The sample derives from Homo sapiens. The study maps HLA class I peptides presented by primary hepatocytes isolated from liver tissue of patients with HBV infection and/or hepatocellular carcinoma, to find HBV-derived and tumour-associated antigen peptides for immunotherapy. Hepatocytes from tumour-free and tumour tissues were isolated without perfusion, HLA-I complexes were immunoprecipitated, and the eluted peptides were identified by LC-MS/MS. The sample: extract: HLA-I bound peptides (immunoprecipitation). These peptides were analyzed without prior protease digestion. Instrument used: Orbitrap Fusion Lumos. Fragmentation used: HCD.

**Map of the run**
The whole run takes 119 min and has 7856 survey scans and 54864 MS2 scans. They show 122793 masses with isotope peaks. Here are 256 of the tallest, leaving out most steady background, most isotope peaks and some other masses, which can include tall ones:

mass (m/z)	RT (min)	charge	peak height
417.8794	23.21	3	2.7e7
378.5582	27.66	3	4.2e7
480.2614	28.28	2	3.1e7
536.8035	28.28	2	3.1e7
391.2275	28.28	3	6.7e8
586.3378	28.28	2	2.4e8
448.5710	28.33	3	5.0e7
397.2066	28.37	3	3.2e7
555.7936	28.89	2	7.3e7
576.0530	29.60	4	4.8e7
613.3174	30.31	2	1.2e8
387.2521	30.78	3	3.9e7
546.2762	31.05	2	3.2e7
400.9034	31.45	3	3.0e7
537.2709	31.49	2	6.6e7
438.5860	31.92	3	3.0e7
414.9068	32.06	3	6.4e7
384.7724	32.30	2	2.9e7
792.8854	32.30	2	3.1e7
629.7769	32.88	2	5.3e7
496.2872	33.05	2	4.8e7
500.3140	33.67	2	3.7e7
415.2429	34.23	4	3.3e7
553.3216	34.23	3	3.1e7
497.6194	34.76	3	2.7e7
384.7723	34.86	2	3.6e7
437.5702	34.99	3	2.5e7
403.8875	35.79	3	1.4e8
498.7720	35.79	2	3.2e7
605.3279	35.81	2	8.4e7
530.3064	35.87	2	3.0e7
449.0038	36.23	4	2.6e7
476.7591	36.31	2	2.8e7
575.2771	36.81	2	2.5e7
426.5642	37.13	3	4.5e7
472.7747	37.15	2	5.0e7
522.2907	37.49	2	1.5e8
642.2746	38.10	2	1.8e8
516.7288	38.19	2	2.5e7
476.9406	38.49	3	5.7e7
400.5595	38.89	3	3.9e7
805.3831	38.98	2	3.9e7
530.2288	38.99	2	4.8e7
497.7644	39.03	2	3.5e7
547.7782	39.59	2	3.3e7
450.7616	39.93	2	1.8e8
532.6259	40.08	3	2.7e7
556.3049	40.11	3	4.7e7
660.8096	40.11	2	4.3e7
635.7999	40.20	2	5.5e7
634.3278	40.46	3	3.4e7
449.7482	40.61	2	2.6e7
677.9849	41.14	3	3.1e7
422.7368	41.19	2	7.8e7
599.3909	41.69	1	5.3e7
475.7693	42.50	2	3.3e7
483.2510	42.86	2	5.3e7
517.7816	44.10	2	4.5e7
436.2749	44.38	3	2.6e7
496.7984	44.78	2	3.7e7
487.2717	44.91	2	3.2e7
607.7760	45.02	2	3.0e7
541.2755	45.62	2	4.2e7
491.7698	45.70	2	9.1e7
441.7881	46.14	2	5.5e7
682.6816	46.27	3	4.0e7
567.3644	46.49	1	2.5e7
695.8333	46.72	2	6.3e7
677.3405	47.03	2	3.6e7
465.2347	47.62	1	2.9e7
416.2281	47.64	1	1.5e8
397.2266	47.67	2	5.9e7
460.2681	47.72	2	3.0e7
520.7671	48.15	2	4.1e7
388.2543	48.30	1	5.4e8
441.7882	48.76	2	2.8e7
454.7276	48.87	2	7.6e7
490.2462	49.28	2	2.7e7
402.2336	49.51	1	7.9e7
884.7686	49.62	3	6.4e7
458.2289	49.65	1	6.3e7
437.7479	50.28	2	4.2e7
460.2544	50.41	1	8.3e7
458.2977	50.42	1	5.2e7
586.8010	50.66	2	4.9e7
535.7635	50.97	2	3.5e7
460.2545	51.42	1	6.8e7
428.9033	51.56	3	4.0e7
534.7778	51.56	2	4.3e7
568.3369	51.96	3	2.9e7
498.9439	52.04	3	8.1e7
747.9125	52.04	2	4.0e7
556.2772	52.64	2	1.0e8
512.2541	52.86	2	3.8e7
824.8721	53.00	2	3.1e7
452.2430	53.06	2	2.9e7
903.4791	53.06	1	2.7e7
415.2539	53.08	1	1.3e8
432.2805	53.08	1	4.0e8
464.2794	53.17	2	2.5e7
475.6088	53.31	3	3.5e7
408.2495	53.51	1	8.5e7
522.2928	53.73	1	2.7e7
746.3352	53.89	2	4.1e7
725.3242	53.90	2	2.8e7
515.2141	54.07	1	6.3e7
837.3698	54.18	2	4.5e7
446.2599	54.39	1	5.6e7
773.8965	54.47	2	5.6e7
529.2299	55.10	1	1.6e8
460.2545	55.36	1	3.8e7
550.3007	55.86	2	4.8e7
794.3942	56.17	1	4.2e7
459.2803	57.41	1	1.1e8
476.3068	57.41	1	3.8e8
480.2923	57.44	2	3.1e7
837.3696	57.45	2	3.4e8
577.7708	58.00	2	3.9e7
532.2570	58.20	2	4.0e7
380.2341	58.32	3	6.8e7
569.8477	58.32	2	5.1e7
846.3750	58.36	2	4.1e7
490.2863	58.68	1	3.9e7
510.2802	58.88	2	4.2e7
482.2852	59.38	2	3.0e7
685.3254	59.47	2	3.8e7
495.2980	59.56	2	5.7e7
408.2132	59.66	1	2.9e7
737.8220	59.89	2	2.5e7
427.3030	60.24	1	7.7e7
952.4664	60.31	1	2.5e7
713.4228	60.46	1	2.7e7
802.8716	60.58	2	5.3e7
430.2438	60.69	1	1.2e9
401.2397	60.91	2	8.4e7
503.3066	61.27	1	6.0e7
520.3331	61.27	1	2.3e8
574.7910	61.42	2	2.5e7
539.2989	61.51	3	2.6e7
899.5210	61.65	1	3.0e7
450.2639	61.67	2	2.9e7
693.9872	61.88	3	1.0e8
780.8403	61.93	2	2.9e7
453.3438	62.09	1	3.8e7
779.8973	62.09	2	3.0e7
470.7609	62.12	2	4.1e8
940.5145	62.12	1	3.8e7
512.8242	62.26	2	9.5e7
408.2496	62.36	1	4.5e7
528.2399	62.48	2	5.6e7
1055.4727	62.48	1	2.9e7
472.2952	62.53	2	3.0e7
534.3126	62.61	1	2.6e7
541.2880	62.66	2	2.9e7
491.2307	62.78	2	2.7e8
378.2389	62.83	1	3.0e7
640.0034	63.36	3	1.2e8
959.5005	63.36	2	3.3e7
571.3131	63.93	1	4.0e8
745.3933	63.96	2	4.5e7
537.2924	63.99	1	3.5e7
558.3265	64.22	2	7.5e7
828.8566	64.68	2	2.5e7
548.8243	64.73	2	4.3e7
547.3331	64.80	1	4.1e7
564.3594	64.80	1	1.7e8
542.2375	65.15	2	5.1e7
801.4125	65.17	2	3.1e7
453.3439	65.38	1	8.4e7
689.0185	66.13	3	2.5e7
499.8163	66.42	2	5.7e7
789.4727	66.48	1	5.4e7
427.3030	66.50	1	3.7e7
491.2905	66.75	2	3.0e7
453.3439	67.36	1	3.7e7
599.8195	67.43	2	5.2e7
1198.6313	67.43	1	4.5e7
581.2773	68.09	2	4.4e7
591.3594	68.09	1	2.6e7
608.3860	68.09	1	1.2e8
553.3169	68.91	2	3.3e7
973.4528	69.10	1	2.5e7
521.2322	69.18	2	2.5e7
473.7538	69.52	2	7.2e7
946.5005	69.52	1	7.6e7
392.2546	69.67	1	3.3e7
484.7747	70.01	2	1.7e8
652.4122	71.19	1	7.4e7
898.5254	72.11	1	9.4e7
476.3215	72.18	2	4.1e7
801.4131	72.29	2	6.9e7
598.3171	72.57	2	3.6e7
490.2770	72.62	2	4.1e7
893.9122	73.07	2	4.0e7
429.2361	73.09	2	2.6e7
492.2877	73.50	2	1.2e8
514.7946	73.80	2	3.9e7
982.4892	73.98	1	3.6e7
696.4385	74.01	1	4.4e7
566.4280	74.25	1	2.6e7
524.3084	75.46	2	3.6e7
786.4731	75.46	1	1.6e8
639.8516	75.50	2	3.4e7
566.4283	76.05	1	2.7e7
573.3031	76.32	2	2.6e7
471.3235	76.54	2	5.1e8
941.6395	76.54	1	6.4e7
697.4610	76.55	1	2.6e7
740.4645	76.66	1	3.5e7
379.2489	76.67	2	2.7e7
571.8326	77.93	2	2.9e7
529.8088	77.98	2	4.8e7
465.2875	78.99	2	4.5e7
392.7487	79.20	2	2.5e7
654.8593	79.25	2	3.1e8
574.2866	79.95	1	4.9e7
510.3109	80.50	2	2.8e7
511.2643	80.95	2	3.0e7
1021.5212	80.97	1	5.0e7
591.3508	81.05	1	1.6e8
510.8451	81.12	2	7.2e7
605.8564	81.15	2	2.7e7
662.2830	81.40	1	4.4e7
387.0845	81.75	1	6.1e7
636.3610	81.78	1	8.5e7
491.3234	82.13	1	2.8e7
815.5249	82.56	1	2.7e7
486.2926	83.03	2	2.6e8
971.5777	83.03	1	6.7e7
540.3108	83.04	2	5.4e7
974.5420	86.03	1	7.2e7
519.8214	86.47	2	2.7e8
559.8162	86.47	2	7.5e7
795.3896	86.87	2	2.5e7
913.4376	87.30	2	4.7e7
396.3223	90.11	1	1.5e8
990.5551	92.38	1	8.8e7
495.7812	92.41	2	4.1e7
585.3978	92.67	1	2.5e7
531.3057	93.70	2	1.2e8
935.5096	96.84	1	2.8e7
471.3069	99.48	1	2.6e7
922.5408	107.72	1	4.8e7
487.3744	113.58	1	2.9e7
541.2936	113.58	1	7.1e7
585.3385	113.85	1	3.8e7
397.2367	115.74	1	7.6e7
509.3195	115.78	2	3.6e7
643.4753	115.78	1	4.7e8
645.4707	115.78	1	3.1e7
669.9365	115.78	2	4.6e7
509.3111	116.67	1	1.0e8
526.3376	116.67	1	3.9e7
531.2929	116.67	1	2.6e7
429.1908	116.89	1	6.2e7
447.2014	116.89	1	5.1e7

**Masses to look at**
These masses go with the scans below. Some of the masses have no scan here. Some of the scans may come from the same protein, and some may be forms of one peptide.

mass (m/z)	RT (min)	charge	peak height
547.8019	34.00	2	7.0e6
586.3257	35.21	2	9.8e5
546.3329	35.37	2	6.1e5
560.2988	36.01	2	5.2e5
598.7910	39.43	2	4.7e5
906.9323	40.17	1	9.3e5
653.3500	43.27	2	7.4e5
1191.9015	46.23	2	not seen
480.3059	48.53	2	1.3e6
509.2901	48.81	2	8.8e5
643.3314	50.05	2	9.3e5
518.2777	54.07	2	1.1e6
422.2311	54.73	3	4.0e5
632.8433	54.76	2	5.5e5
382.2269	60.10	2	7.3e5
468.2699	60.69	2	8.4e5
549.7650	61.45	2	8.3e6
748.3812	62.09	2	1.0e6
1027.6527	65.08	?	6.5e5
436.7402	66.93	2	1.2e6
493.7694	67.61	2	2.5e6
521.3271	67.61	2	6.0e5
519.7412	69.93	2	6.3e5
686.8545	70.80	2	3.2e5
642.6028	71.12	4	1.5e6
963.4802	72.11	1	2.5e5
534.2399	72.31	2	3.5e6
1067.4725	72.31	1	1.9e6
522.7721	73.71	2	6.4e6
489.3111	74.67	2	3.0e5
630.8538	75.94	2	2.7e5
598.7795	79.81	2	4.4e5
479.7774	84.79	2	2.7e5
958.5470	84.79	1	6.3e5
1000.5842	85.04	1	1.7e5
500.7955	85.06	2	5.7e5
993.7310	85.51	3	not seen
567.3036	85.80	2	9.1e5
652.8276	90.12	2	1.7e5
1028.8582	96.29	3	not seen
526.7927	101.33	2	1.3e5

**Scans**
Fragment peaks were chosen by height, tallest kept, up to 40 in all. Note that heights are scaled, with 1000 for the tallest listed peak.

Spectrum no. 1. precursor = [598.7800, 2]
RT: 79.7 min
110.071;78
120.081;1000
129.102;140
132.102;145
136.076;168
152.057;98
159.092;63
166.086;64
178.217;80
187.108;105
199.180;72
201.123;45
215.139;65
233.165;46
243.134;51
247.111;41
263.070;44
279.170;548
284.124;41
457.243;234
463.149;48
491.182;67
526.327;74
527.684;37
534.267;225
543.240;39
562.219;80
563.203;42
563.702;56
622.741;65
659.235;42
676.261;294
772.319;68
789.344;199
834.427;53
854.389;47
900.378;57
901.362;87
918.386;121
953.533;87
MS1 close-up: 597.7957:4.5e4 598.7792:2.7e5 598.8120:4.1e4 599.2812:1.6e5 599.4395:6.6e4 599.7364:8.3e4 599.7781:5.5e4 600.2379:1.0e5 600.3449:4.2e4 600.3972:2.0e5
Putative IDs:
  VM(ox)DEANLEFL [0.99]
From: Solute carrier organic anion transporter family member 1B3 (SLCO1B3, Q9NPD5) (or a close relative)
Peaks accounted for:
120.081 → imm. F
279.170 → y2
676.261 → b6
789.344 → b7
132.102 → y1
918.386 → b8
901.362 → b8-NH3
562.219 → b5
772.319 → b7-NH3
491.182 → b4
215.139 → internal LE-CO
900.378 → b8-H2O
243.134 → internal LE
463.149 → internal M(ox)DEA
854.389 → b8-CH4SO
263.070 → internal M(ox)D
659.235 → b6-NH3
247.111 → b2

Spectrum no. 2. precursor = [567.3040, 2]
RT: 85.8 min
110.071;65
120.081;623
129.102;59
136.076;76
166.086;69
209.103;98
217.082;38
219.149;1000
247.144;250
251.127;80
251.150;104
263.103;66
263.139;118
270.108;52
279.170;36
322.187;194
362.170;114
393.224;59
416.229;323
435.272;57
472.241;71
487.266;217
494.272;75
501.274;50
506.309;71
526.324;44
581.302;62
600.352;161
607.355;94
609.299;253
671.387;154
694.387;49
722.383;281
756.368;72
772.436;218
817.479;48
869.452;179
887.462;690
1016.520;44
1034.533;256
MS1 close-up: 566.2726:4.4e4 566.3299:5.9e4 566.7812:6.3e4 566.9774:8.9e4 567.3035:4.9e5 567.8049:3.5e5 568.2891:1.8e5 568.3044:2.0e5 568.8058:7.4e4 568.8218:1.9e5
Putative IDs:
  VFDTAIAHLF [0.99]
From: E3 ubiquitin-protein ligase SIAH2 (SIAH2, O43255)
Peaks accounted for:
219.149 → a2
887.462 → y8
120.081 → imm. F
416.229 → y3
1034.533 → y9
247.144 → b2
772.436 → y7
487.266 → y4
322.187 → internal IAH
869.452 → y8-H2O
600.352 → y5
671.387 → y6
362.170 → b3
251.150 → internal HL
209.103 → internal AH
166.086 → y1
263.103 → internal FD
110.071 → imm. H
393.224 → internal AIAH
435.272 → internal IAHL
1016.520 → y9-H2O
217.082 → internal DT
279.170 → y2

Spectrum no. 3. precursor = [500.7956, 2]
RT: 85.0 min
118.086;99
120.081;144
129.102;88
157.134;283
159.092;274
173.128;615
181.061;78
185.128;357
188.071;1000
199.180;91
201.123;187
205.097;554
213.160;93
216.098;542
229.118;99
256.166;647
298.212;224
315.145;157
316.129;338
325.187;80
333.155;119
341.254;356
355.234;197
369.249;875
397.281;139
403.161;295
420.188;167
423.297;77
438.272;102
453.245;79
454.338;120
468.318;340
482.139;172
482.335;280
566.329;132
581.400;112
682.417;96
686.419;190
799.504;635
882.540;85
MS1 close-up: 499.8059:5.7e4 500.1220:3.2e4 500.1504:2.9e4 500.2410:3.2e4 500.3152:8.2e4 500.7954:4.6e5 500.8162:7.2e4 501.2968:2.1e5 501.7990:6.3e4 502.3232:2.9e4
Putative IDs:
  IAAIIVSQW [0.99]
From: Adiponectin receptor protein 2 (ADIPOR2, Q86V24)
Peaks accounted for:
369.249 → b4
256.166 → b3
205.097 → y1
216.098 → internal SQ
185.128 → b2
341.254 → a4
316.129 → y2-NH3
403.161 → y3-NH3
157.134 → a2
482.335 → b5
159.092 → imm. W
298.212 → internal AII
420.188 → y3
315.145 → y2-H2O
397.281 → internal AIIV
454.338 → a5
333.155 → y2
581.400 → b6
213.160 → internal IV

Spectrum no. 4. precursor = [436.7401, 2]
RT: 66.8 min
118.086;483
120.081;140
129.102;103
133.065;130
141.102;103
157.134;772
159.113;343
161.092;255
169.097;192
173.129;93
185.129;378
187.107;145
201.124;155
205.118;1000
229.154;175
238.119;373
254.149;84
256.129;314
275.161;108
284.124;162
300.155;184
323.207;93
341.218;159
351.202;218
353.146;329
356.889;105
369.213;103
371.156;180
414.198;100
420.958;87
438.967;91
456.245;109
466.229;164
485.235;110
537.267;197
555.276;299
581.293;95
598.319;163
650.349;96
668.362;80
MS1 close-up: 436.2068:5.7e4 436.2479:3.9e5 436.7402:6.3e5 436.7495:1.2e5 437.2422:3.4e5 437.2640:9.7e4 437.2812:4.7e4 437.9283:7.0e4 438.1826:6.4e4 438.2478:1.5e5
Putative IDs:
  ALDPASISV [0.99]
From: DCN1-like protein 1 (DCUN1D1, Q96GG9)
Peaks accounted for:
205.118 → y2
157.134 → a2
118.086 → y1
185.129 → b2
238.119 → internal PAS-H2O
256.129 → internal PAS
555.276 → b6
537.267 → b6-H2O
169.097 → internal PA
300.155 → b3
371.156 → internal DPAS
284.124 → internal DPA
201.124 → internal SI
187.107 → y2-H2O
456.245 → internal PASIS
141.102 → internal PA-CO
369.213 → internal PASI
650.349 → b7-H2O
173.129 → internal SI-CO
668.362 → b7

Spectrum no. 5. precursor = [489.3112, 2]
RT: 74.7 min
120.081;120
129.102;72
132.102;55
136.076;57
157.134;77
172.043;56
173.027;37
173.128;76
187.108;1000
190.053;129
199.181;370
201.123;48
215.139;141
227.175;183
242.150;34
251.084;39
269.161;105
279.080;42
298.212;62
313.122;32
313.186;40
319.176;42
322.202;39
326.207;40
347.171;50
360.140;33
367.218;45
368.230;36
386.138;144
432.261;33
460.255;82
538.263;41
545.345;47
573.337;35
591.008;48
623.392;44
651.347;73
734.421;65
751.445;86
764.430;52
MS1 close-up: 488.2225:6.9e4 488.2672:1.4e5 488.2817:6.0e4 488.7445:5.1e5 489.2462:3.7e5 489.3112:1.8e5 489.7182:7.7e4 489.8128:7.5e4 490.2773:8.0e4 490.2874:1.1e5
Putative IDs:
  ILQALAVHL [0.99]
From: ADP-ribosylhydrolase ARH3 (ADPRS, Q9NX46)
Peaks accounted for:
199.181 → a2
227.175 → b2
269.161 → y2
751.445 → y7
734.421 → y7-NH3
132.102 → y1
623.392 → y6
313.186 → internal LQA
368.230 → y3

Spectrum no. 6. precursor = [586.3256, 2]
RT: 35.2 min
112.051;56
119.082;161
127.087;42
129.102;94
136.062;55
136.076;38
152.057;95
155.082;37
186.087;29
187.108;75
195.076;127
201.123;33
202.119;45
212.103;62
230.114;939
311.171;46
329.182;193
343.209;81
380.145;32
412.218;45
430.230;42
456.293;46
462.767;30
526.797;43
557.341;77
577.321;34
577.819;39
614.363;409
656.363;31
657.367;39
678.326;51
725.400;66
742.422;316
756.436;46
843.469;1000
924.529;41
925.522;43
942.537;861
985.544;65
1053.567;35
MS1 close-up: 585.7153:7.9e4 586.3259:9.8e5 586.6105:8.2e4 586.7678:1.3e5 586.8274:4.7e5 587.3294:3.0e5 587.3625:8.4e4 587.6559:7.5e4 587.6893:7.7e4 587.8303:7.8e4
Putative IDs:
  TQVTQGTIRPA [0.99]
From: Annexin A7 (ANXA7, P20073)
Peaks accounted for:
843.469 → y8
230.114 → b2
942.537 → y9
614.363 → y6
742.422 → y7
329.182 → b3
343.209 → y3
557.341 → y5
187.108 → y2
725.400 → y7-NH3
985.544 → b9
212.103 → b2-H2O
311.171 → b3-H2O
456.293 → y4
412.218 → b4-H2O
202.119 → a2
526.797 → y10-H2O(2+)
430.230 → b4
924.529 → y9-H2O
577.819 → precursor-H2O(2+) iso1
1053.567 → y10-NH3
577.321 → precursor-H2O(2+)
201.123 → internal VT
462.767 → y9-H2O(2+)
186.087 → internal QG

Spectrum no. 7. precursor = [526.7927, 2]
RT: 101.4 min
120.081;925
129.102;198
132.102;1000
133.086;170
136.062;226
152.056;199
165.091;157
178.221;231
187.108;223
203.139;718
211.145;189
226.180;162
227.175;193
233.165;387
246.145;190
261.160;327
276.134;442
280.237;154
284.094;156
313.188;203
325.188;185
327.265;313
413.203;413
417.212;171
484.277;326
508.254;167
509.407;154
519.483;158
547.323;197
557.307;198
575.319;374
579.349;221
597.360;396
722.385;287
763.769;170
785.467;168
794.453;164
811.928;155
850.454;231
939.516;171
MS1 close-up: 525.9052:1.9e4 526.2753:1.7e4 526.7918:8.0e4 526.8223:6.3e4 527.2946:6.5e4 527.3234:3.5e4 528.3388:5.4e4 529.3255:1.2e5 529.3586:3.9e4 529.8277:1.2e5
Putative IDs:
  FLSNIFQAL [0.99]
From: Protein SAAL1 (SAAL1, Q96ER3)
Peaks accounted for:
132.102 → y1
120.081 → imm. F
203.139 → y2
276.134 → internal FQ
233.165 → a2
575.319 → b5
261.160 → b2
722.385 → b6
850.454 → b7
313.188 → y3-H2O
557.307 → b5-H2O
547.323 → a5

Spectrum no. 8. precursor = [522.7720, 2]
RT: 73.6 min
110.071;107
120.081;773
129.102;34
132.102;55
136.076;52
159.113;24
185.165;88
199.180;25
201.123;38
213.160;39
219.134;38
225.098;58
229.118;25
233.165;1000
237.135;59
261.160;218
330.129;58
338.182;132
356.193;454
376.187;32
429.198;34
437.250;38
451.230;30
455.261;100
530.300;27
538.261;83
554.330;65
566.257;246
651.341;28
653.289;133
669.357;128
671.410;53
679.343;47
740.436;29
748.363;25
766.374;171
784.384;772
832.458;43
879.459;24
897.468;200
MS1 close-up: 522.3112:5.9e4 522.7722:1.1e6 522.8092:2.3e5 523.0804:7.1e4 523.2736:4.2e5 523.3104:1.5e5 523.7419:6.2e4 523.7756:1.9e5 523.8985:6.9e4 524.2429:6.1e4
Putative IDs:
  FLDDVVHSL [0.99]
From: Probable JmjC domain-containing histone demethylation protein 2C (JMJD1C, Q15652)
Peaks accounted for:
233.165 → a2
120.081 → imm. F
784.384 → y7
356.193 → y3
261.160 → b2
897.468 → y8
766.374 → y7-H2O
338.182 → y3-H2O
669.357 → y6
110.071 → imm. H
455.261 → y4
554.330 → y5
237.135 → internal VH
225.098 → internal HS
330.129 → internal DDV
132.102 → y1
201.123 → y2-H2O
219.134 → y2
437.250 → y4-H2O
429.198 → internal DDVV
376.187 → b3
451.230 → internal DVVH
651.341 → y6-H2O
229.118 → internal LD
879.459 → y8-H2O

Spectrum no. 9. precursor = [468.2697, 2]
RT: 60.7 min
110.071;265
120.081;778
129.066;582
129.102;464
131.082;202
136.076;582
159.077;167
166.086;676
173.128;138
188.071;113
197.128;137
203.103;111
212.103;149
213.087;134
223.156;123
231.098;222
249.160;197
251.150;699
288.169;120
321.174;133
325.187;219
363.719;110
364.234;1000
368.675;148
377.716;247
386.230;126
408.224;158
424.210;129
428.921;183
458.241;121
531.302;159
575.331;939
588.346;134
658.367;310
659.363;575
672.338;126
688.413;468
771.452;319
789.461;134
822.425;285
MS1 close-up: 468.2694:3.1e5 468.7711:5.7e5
Putative IDs:
  SLFRALTE-(amid) [0.85]
From: Twisted gastrulation protein homolog 1 (TWSG1, Q9GZX9)
Peaks accounted for:
575.331 → b5
120.081 → imm. F
129.066 → y1-H2O
688.413 → b6
771.452 → b7-H2O
173.128 → a2
789.461 → b7
588.346 → y5
386.230 → b7-H2O(2+)
288.169 → b5(2+)

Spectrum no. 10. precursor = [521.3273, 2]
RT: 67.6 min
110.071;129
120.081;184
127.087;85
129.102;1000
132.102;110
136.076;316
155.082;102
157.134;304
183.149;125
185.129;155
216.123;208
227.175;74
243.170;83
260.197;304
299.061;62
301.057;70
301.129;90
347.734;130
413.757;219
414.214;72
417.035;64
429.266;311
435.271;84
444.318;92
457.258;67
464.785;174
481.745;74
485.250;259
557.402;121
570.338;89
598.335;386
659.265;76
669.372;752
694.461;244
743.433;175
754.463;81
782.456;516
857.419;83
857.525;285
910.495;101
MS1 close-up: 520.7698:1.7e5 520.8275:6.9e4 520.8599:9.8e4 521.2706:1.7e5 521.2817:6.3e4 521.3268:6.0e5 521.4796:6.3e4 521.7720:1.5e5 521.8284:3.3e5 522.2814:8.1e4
Putative IDs:
  ALYHLAIKL [0.99]
From: A-kinase anchor protein 11 (AKAP11, Q9UKA4)
Peaks accounted for:
669.372 → b6
782.456 → b7
598.335 → b5
136.076 → imm. Y
429.266 → y7(2+)
157.134 → a2
260.197 → y2
857.525 → y7
485.250 → b4
694.461 → y6
185.129 → b2
347.734 → y6(2+)
110.071 → imm. H
557.402 → y5
132.102 → y1
444.318 → y4
301.129 → internal YH
570.338 → a5
435.271 → internal HLAI
243.170 → y2-NH3
754.463 → a7
414.214 → internal LYH
457.258 → a4

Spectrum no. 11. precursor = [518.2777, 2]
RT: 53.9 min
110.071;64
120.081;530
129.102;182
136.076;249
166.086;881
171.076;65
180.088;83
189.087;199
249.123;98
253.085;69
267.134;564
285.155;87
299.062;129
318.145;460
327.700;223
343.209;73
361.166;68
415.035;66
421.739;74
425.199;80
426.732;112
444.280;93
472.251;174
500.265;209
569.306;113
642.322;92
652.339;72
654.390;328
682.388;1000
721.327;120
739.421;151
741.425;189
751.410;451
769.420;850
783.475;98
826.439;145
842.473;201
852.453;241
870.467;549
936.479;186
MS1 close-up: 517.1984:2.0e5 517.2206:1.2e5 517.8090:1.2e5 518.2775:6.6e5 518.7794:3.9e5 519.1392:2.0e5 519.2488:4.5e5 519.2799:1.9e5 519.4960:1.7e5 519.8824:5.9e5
Putative IDs:
  VSREPLSTF [0.99]
From: Ral guanine nucleotide dissociation stimulator-like 3 (RGL3, Q3MIN7)
Peaks accounted for:
682.388 → b6
166.086 → y1
769.420 → b7
267.134 → y2
870.467 → b8
120.081 → imm. F
751.410 → b7-H2O
654.390 → a6
852.453 → b8-H2O
842.473 → a8
189.087 → internal ST
741.425 → a7
936.479 → y8
472.251 → b4
569.306 → b5
426.732 → b8-H2O(2+)
249.123 → y2-H2O
285.155 → b5(2+)
343.209 → b3
171.076 → internal ST-H2O

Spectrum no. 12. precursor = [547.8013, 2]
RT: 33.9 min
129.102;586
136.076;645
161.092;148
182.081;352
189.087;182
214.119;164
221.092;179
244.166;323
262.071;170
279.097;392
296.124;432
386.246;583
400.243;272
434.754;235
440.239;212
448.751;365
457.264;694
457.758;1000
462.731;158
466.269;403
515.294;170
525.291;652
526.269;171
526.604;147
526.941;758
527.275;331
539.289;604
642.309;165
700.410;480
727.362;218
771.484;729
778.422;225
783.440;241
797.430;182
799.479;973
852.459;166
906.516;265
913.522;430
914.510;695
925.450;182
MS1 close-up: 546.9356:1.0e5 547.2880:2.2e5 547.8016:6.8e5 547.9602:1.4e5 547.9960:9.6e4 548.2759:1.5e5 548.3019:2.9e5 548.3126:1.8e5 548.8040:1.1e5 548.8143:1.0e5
Putative IDs:
  STKRLNVNY [0.99]
From: Caskin-2 (CASKIN2, Q8WXE0)
Peaks accounted for:
799.479 → b7
771.484 → a7
457.264 → b8(2+)
136.076 → imm. Y
539.289 → precursor-NH3(2+)
700.410 → b6
296.124 → y2
913.522 → b8
279.097 → y2-NH3
448.751 → b8-NH3(2+)
182.081 → y1
400.243 → b7(2+)
906.516 → y7
778.422 → y6
189.087 → b2
214.119 → internal NV
161.092 → a2

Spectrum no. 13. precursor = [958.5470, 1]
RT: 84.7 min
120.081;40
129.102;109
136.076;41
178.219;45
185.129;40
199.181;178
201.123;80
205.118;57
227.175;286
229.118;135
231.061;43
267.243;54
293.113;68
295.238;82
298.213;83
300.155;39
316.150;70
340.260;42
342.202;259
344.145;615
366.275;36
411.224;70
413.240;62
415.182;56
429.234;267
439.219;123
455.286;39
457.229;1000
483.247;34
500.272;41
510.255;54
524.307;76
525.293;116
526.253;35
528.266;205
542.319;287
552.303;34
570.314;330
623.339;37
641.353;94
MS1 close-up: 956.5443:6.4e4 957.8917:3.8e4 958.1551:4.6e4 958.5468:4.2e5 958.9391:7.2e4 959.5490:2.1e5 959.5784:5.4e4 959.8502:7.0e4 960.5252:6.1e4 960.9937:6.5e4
Putative IDs:
  ILDDIIASV [0.95]
From: Probable JmjC domain-containing histone demethylation protein 2C (JMJD1C, Q15652)
Peaks accounted for:
457.229 → b4
344.145 → internal LDD
570.314 → b5
542.319 → a5
227.175 → b2
429.234 → a4
342.202 → b3
199.181 → a2
229.118 → internal LD
439.219 → b4-H2O
298.213 → internal IIA
201.123 → internal LD-CO
413.240 → internal DIIA
205.118 → y2
231.061 → internal DD
185.129 → internal IA
552.303 → b5-H2O

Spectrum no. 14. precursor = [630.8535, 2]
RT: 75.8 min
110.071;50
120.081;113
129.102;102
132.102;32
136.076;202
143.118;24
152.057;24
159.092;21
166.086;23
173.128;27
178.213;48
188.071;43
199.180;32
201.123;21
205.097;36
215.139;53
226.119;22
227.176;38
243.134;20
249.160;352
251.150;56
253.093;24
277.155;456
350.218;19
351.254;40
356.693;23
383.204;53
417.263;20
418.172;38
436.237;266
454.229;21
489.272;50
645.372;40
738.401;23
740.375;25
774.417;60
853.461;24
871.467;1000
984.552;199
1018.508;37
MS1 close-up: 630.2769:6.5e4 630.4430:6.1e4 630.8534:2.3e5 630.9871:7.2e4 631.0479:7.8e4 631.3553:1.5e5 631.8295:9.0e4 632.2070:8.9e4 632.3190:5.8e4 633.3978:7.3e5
Putative IDs:
  YLLPERPPYL [0.99]
From: ERBB receptor feedback inhibitor 1 (ERRFI1, Q9UJM3)
Peaks accounted for:
871.467 → y7
277.155 → b2
249.160 → a2
436.237 → y7(2+)
136.076 → imm. Y
984.552 → y8
774.417 → y6
383.204 → internal PER
489.272 → y4
645.372 → y5
227.176 → internal LL
199.180 → internal LL-CO
132.102 → y1
740.375 → internal PERPPY
853.461 → y7-H2O

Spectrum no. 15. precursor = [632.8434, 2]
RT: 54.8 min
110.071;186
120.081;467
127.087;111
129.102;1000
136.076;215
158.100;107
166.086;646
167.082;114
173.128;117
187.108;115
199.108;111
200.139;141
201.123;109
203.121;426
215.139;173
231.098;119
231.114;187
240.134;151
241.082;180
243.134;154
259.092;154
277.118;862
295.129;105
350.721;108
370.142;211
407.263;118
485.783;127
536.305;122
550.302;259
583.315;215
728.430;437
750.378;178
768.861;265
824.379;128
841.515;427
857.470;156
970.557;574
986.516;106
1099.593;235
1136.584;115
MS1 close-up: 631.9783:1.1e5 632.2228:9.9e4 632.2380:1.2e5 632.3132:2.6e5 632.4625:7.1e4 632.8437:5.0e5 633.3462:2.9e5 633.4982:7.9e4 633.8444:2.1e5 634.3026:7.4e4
Putative IDs:
  KTKEQILEEF [0.99]
From: Heterogeneous nuclear ribonucleoprotein Q (SYNCRIP, O60506)
Peaks accounted for:
277.118 → y2-H2O
166.086 → y1
970.557 → b8
120.081 → imm. F
728.430 → b6
841.515 → b7
550.302 → b9(2+)
1099.593 → b9
241.082 → internal EE-H2O
215.139 → internal LE-CO
243.134 → internal LE
259.092 → internal EE
485.783 → b8(2+)
231.098 → internal EE-CO
1136.584 → y9
295.129 → y2

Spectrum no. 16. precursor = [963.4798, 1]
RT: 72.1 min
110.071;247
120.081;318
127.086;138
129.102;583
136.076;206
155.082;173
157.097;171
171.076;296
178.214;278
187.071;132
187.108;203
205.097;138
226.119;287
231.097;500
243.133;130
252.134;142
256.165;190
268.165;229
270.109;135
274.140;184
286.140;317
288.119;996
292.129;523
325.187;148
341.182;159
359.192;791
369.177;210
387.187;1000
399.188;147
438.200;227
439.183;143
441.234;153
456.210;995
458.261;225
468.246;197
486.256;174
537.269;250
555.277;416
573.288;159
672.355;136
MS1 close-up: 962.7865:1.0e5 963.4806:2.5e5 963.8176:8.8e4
Putative IDs:
  TEGVVSVSW [0.99]
From: Secreted and transmembrane protein 1 (SECTM1, Q8WVN6)
Peaks accounted for:
387.187 → b4
288.119 → b3
359.192 → a4
292.129 → y2
231.097 → b2
555.277 → b6-H2O
286.140 → internal EGV
458.261 → a5
369.177 → b4-H2O
468.246 → b5-H2O
256.165 → internal GVV
274.140 → internal SVS
486.256 → b5
573.288 → b6
205.097 → y1
672.355 → b7

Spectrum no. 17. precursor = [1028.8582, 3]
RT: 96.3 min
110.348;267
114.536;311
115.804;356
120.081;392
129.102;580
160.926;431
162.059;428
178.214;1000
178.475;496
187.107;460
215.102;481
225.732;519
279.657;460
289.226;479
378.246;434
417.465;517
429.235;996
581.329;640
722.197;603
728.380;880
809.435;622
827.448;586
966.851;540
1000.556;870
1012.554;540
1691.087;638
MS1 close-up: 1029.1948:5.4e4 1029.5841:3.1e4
Putative IDs: unknown

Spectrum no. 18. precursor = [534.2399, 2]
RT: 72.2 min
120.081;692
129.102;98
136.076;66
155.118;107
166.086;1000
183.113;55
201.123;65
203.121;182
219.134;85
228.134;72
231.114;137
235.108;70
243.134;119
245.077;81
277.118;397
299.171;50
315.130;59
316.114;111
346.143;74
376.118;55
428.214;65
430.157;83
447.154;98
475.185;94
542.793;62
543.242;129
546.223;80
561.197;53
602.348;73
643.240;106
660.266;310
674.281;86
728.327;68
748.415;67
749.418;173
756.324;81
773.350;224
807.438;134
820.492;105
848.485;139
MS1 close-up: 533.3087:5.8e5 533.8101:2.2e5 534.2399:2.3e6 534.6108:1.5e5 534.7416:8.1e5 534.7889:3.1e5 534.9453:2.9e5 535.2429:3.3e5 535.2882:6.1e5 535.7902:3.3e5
Putative IDs:
  VMDEANLEF [0.99]
From: Solute carrier organic anion transporter family member 1B3 (SLCO1B3, Q9NPD5) (or a close relative)
Peaks accounted for:
166.086 → y1
120.081 → imm. F
277.118 → y2-H2O
660.266 → b6
773.350 → b7
203.121 → a2
231.114 → b2
243.134 → internal LE
316.114 → internal DEA
643.240 → b6-NH3
447.154 → internal MDEA
475.185 → b4
430.157 → internal DEAN
245.077 → internal DE
756.324 → b7-NH3
546.223 → b5
346.143 → b3
228.134 → internal NL
428.214 → internal EANL
315.130 → internal EAN
376.118 → internal MDE
299.171 → internal ANL

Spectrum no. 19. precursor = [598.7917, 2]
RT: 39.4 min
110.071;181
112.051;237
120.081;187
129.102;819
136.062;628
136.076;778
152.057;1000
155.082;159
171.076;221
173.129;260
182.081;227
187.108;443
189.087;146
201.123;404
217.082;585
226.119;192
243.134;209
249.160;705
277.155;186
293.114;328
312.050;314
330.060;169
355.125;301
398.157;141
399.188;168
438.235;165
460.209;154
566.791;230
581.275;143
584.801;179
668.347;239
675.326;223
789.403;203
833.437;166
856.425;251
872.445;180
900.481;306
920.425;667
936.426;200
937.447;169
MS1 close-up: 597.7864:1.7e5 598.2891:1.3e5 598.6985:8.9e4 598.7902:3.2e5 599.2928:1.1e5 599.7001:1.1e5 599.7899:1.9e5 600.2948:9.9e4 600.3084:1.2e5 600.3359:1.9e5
Putative IDs:
  YLNRQNM(ox)EL [0.90]
From: Progesterone-induced-blocking factor 1 (PIBF1, Q8WXW3)
Peaks accounted for:
136.076 → imm. Y
249.160 → a2
920.425 → y7
856.425 → y7-CH4SO
566.791 → precursor-CH4SO(2+)
243.134 → y2-H2O
789.403 → b6
936.426 → b7
277.155 → b2
460.209 → b7-NH3(2+)

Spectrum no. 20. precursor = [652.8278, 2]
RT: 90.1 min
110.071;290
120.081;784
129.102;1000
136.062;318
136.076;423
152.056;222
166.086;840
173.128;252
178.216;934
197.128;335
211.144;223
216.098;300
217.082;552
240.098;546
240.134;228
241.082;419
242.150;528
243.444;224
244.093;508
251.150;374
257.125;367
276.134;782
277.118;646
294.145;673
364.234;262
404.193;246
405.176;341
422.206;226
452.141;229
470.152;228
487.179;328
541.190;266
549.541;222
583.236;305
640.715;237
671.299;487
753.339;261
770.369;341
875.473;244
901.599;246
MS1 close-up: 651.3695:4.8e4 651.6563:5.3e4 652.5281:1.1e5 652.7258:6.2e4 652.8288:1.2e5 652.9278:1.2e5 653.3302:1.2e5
Putative IDs:
  NEDGALAVLQQF [0.99]
From: Heterogeneous nuclear ribonucleoprotein Q (SYNCRIP, O60506)
Peaks accounted for:
166.086 → y1
120.081 → imm. F
276.134 → y2-H2O
294.145 → y2
277.118 → y2-NH3
242.150 → internal GAL
244.093 → b2
671.299 → b7
770.369 → b8
405.176 → y3-NH3
487.179 → b5
583.236 → b6-NH3
216.098 → a2
753.339 → b8-NH3
404.193 → y3-H2O
470.152 → b5-NH3
422.206 → y3

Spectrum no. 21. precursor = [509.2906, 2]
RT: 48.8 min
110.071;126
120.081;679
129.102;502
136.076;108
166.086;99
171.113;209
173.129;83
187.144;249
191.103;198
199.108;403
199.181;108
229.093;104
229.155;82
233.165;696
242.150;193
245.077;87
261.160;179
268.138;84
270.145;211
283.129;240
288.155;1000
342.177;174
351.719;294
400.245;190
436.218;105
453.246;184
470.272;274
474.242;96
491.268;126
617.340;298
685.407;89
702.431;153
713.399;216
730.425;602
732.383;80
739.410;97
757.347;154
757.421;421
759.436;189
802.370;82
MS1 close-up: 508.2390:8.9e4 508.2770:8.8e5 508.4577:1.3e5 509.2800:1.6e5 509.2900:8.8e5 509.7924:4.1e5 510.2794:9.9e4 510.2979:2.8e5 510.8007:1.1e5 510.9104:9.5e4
Putative IDs:
  FLKNNLPTA [0.99]
From: Flavin-containing monooxygenase 3 (FMO3, P31513)
Peaks accounted for:
288.155 → y3
233.165 → a2
120.081 → imm. F
730.425 → b6
757.421 → y7
199.108 → internal PT
617.340 → b5
470.272 → internal LKNN
713.399 → b6-NH3
270.145 → y3-H2O
171.113 → internal PT-CO
191.103 → y2
261.160 → b2
342.177 → internal NNL
702.431 → a6
229.093 → internal NN
739.410 → y7-H2O

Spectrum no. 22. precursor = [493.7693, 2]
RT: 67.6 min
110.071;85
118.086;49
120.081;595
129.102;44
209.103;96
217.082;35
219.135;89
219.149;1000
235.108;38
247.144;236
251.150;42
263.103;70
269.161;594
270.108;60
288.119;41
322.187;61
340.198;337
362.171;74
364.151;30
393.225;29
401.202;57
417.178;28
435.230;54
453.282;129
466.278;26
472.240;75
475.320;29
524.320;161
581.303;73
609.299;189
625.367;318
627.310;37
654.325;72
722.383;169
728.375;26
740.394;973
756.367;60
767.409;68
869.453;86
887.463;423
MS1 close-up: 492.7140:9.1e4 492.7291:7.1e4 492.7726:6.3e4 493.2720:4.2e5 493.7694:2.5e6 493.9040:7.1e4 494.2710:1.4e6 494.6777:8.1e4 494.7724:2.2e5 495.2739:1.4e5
Relative to scan 2, the neutral mass is about 147.07 Da lighter. Shared peaks include scan 2's b2 and b3. Shifted by that mass: that scan's y3 to 269.161 (y2 here), y4 to 340.198 (y3 here), y5 to 453.282 (y4 here), y6 to 524.320 (y5 here), y7 to 625.367 (y6 here).
Putative IDs:
  VFDTAIAHL [0.99]
From: E3 ubiquitin-protein ligase SIAH2 (SIAH2, O43255)
Peaks accounted for:
219.149 → a2
740.394 → y7
120.081 → imm. F
269.161 → y2
887.463 → y8
340.198 → y3
625.367 → y6
247.144 → b2
722.383 → y7-H2O
524.320 → y5
453.282 → y4
209.103 → internal AH
869.453 → y8-H2O
110.071 → imm. H
362.171 → b3
263.103 → internal FD
322.187 → y3-H2O
270.108 → internal DTA-H2O
401.202 → internal DTAI
435.230 → y8-H2O(2+)
251.150 → y2-H2O
288.119 → internal DTA
235.108 → internal FD-CO
217.082 → internal DT
364.151 → internal FDT
393.225 → internal AIAH

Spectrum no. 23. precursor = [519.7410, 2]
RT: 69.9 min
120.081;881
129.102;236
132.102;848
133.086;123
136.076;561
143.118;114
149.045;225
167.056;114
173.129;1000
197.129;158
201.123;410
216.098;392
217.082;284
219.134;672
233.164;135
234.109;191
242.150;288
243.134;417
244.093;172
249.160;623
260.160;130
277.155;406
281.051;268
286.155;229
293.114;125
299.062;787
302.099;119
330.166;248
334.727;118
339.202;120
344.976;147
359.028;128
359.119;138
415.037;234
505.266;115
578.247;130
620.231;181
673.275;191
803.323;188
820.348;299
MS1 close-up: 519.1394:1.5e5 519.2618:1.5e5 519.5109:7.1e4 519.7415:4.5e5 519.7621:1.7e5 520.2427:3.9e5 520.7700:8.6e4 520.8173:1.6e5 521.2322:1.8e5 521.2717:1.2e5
Putative IDs:
  SLNEDNFSL [0.98]
From: WD repeat-containing protein 72 (WDR72, Q3MJ13)
Peaks accounted for:
173.129 → a2
120.081 → imm. F
132.102 → y1
219.134 → y2
201.123 → b2
820.348 → b7
673.275 → b6
803.323 → b7-NH3
359.119 → internal NED
578.247 → y5-NH3

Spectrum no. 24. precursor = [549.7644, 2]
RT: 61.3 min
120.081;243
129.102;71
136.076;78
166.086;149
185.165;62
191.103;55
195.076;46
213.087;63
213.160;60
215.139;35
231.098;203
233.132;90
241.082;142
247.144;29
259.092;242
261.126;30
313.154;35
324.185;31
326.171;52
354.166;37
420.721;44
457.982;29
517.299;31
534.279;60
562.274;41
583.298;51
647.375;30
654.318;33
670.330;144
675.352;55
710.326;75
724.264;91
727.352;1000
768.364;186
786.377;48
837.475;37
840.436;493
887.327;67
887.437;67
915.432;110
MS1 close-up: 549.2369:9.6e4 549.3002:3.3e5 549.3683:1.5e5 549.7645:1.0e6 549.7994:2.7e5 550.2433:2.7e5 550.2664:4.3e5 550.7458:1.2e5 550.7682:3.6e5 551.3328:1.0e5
Putative IDs:
  EEIGSRNFF [0.99]
From: Paxillin (PXN, P49023)
Peaks accounted for:
727.352 → y6
840.436 → y7
120.081 → imm. F
259.092 → b2
231.098 → a2
768.364 → b7-H2O
166.086 → y1
670.330 → y5
241.082 → b2-H2O
915.432 → b8-H2O
710.326 → y6-NH3
583.298 → y4
786.377 → b7
420.721 → y7(2+)
354.166 → b3-H2O
313.154 → y2
654.318 → b6-H2O

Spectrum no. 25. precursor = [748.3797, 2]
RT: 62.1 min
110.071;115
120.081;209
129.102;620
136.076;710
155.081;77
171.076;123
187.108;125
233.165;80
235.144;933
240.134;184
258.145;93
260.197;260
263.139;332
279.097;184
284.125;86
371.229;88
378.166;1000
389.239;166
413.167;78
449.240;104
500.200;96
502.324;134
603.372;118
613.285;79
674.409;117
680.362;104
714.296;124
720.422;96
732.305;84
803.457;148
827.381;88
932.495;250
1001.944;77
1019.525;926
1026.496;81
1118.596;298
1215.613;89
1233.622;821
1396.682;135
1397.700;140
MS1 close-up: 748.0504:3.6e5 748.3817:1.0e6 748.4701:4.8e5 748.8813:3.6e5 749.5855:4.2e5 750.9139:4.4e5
Putative IDs:
  VYDVSEEATIEKI [0.99]
From: Mitochondrial Rho GTPase 2 (RHOT2, Q8IXI1)
Peaks accounted for:
378.166 → b3
235.144 → a2
1019.525 → y9
1233.622 → y11
136.076 → imm. Y
263.139 → b2
1118.596 → y10
260.197 → y2
932.495 → y8
240.134 → internal EK-H2O
279.097 → internal YD
389.239 → y3
803.457 → y7
1396.682 → y12
502.324 → y4
187.108 → internal VS
603.372 → y5
674.409 → y6
258.145 → internal EK
1215.613 → y11-H2O
371.229 → y3-H2O

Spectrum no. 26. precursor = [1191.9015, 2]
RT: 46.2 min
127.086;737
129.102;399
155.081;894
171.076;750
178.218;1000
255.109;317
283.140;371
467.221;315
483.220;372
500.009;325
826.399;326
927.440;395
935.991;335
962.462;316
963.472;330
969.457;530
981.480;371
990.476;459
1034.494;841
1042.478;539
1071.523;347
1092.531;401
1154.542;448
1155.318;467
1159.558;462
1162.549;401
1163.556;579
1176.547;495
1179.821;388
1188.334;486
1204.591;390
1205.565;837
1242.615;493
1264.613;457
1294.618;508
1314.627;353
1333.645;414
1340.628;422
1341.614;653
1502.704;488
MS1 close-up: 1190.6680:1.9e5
Putative IDs: none found

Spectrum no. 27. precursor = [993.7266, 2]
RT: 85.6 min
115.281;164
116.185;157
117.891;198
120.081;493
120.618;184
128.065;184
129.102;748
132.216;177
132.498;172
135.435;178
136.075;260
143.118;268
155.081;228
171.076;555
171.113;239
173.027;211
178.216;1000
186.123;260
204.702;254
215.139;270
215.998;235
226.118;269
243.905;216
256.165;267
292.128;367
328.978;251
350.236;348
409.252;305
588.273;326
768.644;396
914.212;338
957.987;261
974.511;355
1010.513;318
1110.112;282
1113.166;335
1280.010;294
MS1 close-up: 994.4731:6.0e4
Putative IDs: none found

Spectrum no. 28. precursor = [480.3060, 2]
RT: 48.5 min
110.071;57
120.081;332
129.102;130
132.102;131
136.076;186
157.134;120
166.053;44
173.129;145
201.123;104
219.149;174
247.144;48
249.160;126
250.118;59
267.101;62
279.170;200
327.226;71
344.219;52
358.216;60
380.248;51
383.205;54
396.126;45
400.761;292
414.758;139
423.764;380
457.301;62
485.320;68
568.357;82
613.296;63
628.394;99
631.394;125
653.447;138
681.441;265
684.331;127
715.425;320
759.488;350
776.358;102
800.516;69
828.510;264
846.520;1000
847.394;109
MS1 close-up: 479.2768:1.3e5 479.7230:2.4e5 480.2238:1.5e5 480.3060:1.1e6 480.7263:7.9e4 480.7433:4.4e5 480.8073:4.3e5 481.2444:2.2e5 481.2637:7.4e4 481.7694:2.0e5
Putative IDs:
  ISKRPVFL [0.99]
From: Paxillin (PXN, P49023)
Peaks accounted for:
846.520 → y7
423.764 → y7(2+)
759.488 → y6
120.081 → imm. F
681.441 → b6
828.510 → b7
279.170 → y2
219.149 → internal VF-CO
173.129 → a2
414.758 → b7(2+)
653.447 → a6
132.102 → y1
631.394 → y5
201.123 → b2
800.516 → a7
485.320 → b4
380.248 → y6(2+)
247.144 → internal VF

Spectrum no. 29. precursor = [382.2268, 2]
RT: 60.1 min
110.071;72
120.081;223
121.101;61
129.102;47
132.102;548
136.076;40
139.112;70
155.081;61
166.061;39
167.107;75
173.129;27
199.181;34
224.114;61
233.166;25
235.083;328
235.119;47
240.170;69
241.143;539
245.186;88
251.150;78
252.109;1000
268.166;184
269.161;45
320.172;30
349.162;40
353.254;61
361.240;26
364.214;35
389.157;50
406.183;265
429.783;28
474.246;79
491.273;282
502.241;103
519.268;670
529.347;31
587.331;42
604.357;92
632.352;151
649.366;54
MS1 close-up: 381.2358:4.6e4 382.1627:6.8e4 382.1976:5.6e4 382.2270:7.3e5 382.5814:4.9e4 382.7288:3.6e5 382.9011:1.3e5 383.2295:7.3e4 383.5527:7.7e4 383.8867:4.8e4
Putative IDs:
  NHPGLLL [0.80]
Peaks accounted for:
252.109 → b2
519.268 → b5
132.102 → y1
235.083 → b2-NH3
491.273 → a5
406.183 → b4
268.166 → internal PGL
632.352 → b6
502.241 → b5-NH3
604.357 → a6
245.186 → y2
110.071 → imm. H
224.114 → a2
155.081 → internal PG
389.157 → b4-NH3
235.119 → internal HP
349.162 → b3

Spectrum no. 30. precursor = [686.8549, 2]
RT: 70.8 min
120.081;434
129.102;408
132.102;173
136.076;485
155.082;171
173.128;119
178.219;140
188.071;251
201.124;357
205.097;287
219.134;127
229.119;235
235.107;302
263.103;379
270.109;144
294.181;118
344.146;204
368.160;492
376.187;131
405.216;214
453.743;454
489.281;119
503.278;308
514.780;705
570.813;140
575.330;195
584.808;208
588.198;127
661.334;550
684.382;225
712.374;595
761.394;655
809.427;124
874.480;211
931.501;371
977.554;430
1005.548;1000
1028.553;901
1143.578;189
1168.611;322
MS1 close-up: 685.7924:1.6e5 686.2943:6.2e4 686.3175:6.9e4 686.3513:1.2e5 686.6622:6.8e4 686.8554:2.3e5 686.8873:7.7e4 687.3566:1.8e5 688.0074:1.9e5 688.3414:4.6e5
Putative IDs:
  GPGRGSSLPPVYW [0.98]
From: DENN domain-containing protein 11 (DENND11, A4D1U4)
Peaks accounted for:
1005.548 → b11
712.374 → b8
661.334 → y5
368.160 → y2
136.076 → imm. Y
453.743 → b10(2+)
977.554 → a11
201.124 → internal SL
1168.611 → b12
503.278 → b11(2+)
205.097 → y1
684.382 → a8
405.216 → b9(2+)
584.808 → b12(2+)
155.082 → b2
809.427 → b9
173.128 → internal SL-CO
294.181 → internal PPV

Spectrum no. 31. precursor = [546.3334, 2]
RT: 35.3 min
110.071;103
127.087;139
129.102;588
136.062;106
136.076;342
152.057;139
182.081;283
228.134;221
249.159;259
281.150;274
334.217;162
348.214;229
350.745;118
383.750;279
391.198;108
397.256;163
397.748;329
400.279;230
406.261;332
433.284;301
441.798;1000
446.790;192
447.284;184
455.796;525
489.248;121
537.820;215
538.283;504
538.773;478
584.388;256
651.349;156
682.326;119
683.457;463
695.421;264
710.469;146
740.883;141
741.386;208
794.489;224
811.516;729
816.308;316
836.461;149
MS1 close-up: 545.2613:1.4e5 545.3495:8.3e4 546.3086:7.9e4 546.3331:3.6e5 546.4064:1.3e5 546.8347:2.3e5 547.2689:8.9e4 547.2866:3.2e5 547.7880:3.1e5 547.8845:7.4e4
Putative IDs:
  VTRKVVQVY [0.99]
From: Ral GTPase-activating protein subunit alpha-2 (RALGAPA2, Q2PPJ7)
Peaks accounted for:
811.516 → b7
455.796 → b8(2+)
683.457 → b6
136.076 → imm. Y
406.261 → b7(2+)
397.748 → b7-NH3(2+)
182.081 → y1
281.150 → y2
584.388 → b5
794.489 → b7-NH3
228.134 → internal VQ
537.820 → precursor-NH3(2+)
446.790 → b8-H2O(2+)
447.284 → b8-NH3(2+)
397.256 → b7-H2O(2+)
391.198 → y3-H2O

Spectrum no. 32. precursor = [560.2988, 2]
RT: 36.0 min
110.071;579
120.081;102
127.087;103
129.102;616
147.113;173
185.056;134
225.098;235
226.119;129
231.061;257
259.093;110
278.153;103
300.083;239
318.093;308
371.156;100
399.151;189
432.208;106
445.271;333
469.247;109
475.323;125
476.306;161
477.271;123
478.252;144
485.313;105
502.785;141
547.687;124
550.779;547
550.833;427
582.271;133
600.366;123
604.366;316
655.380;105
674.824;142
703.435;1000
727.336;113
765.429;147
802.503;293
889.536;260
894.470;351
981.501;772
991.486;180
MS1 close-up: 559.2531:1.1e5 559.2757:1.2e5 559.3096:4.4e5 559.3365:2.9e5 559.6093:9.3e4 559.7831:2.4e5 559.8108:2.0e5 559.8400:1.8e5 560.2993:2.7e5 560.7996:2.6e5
Putative IDs:
  DDSVVEKSLK [0.99]
From: Mitochondrial proton/calcium exchanger protein (LETM1, O95202)
Peaks accounted for:
703.435 → y6
129.102 → y1-H2O
445.271 → y8(2+)
604.366 → y5
318.093 → b3
802.503 → y7
889.536 → y8
231.061 → b2
300.083 → b3-H2O
399.151 → b4-H2O
147.113 → y1
502.785 → y9(2+)
475.323 → y4

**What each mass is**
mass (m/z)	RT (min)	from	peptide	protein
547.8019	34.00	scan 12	STKRLNVNY	CASKIN2
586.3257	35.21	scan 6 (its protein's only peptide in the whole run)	TQVTQGTIRPA	ANXA7 (rests on one peptide)
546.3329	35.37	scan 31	VTRKVVQVY	RALGAPA2
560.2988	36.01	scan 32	DDSVVEKSLK	LETM1
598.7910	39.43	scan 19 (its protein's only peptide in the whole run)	YLNRQNM(ox)EL	PIBF1 (rests on one peptide)
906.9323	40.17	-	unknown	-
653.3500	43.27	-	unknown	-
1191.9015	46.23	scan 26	unknown	-
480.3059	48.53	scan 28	ISKRPVFL	PXN
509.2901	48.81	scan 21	FLKNNLPTA	FMO3
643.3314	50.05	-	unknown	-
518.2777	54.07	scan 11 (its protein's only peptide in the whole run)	VSREPLSTF	RGL3 (rests on one peptide)
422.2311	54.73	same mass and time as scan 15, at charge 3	KTKEQILEEF	SYNCRIP
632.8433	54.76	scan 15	KTKEQILEEF	SYNCRIP
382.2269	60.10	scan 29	NHPGLLL (uncertain)	-
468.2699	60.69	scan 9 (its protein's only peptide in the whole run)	SLFRALTE-(amid)	TWSG1 (rests on one peptide)
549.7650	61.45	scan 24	EEIGSRNFF	PXN
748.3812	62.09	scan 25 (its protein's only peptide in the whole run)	VYDVSEEATIEKI	RHOT2 (rests on one peptide)
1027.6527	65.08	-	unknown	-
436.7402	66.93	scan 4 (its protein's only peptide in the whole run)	ALDPASISV	DCUN1D1 (rests on one peptide)
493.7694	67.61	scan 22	VFDTAIAHL	SIAH2
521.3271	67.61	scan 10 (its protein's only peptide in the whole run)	ALYHLAIKL	AKAP11 (rests on one peptide)
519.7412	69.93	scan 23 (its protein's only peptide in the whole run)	SLNEDNFSL	WDR72 (rests on one peptide)
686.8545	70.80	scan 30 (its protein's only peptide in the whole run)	GPGRGSSLPPVYW	DENND11 (rests on one peptide)
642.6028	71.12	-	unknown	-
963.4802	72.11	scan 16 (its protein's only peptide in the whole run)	TEGVVSVSW	SECTM1 (rests on one peptide)
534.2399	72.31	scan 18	VMDEANLEF	SLCO1B3 (or a close relative)
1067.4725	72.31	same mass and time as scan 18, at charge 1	VMDEANLEF	SLCO1B3 (or a close relative)
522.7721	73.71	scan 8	FLDDVVHSL	JMJD1C
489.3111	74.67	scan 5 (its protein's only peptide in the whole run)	ILQALAVHL	ADPRS (rests on one peptide)
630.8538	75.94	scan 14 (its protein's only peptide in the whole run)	YLLPERPPYL	ERRFI1 (rests on one peptide)
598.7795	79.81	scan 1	VM(ox)DEANLEFL	SLCO1B3 (or a close relative)
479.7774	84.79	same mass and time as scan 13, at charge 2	ILDDIIASV	JMJD1C
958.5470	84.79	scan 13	ILDDIIASV	JMJD1C
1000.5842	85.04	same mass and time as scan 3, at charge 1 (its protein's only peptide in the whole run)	IAAIIVSQW	ADIPOR2 (rests on one peptide)
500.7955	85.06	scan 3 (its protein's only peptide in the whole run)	IAAIIVSQW	ADIPOR2 (rests on one peptide)
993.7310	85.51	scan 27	unknown	-
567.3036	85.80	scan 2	VFDTAIAHLF	SIAH2
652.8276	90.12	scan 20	NEDGALAVLQQF	SYNCRIP
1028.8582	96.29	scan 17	unknown	-
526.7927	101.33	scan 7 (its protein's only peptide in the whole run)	FLSNIFQAL	SAAL1 (rests on one peptide)

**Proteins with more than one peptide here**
- Scans 1 and 18: 2 peptides of Solute carrier organic anion transporter family member 1B3 (SLCO1B3, Q9NPD5). These scans cover residues 665-674 of its 702 residues. Each could also come from a close relative.
- Scans 2 and 22: 2 peptides of E3 ubiquitin-protein ligase SIAH2 (SIAH2, O43255). These scans cover residues 298-307 of its 324 residues.
- Scans 8 and 13: 2 peptides of Probable JmjC domain-containing histone demethylation protein 2C (JMJD1C, Q15652). These scans cover residues 242-250 and 2108-2116 of its 2540 residues.
- Scans 15 and 20: 2 peptides of Heterogeneous nuclear ribonucleoprotein Q (SYNCRIP, O60506). These scans cover residues 69-80 and 254-263 of its 623 residues.
- Scans 24 and 28: 2 peptides of Paxillin (PXN, P49023). These scans cover residues 18-25 and 389-397 of its 591 residues.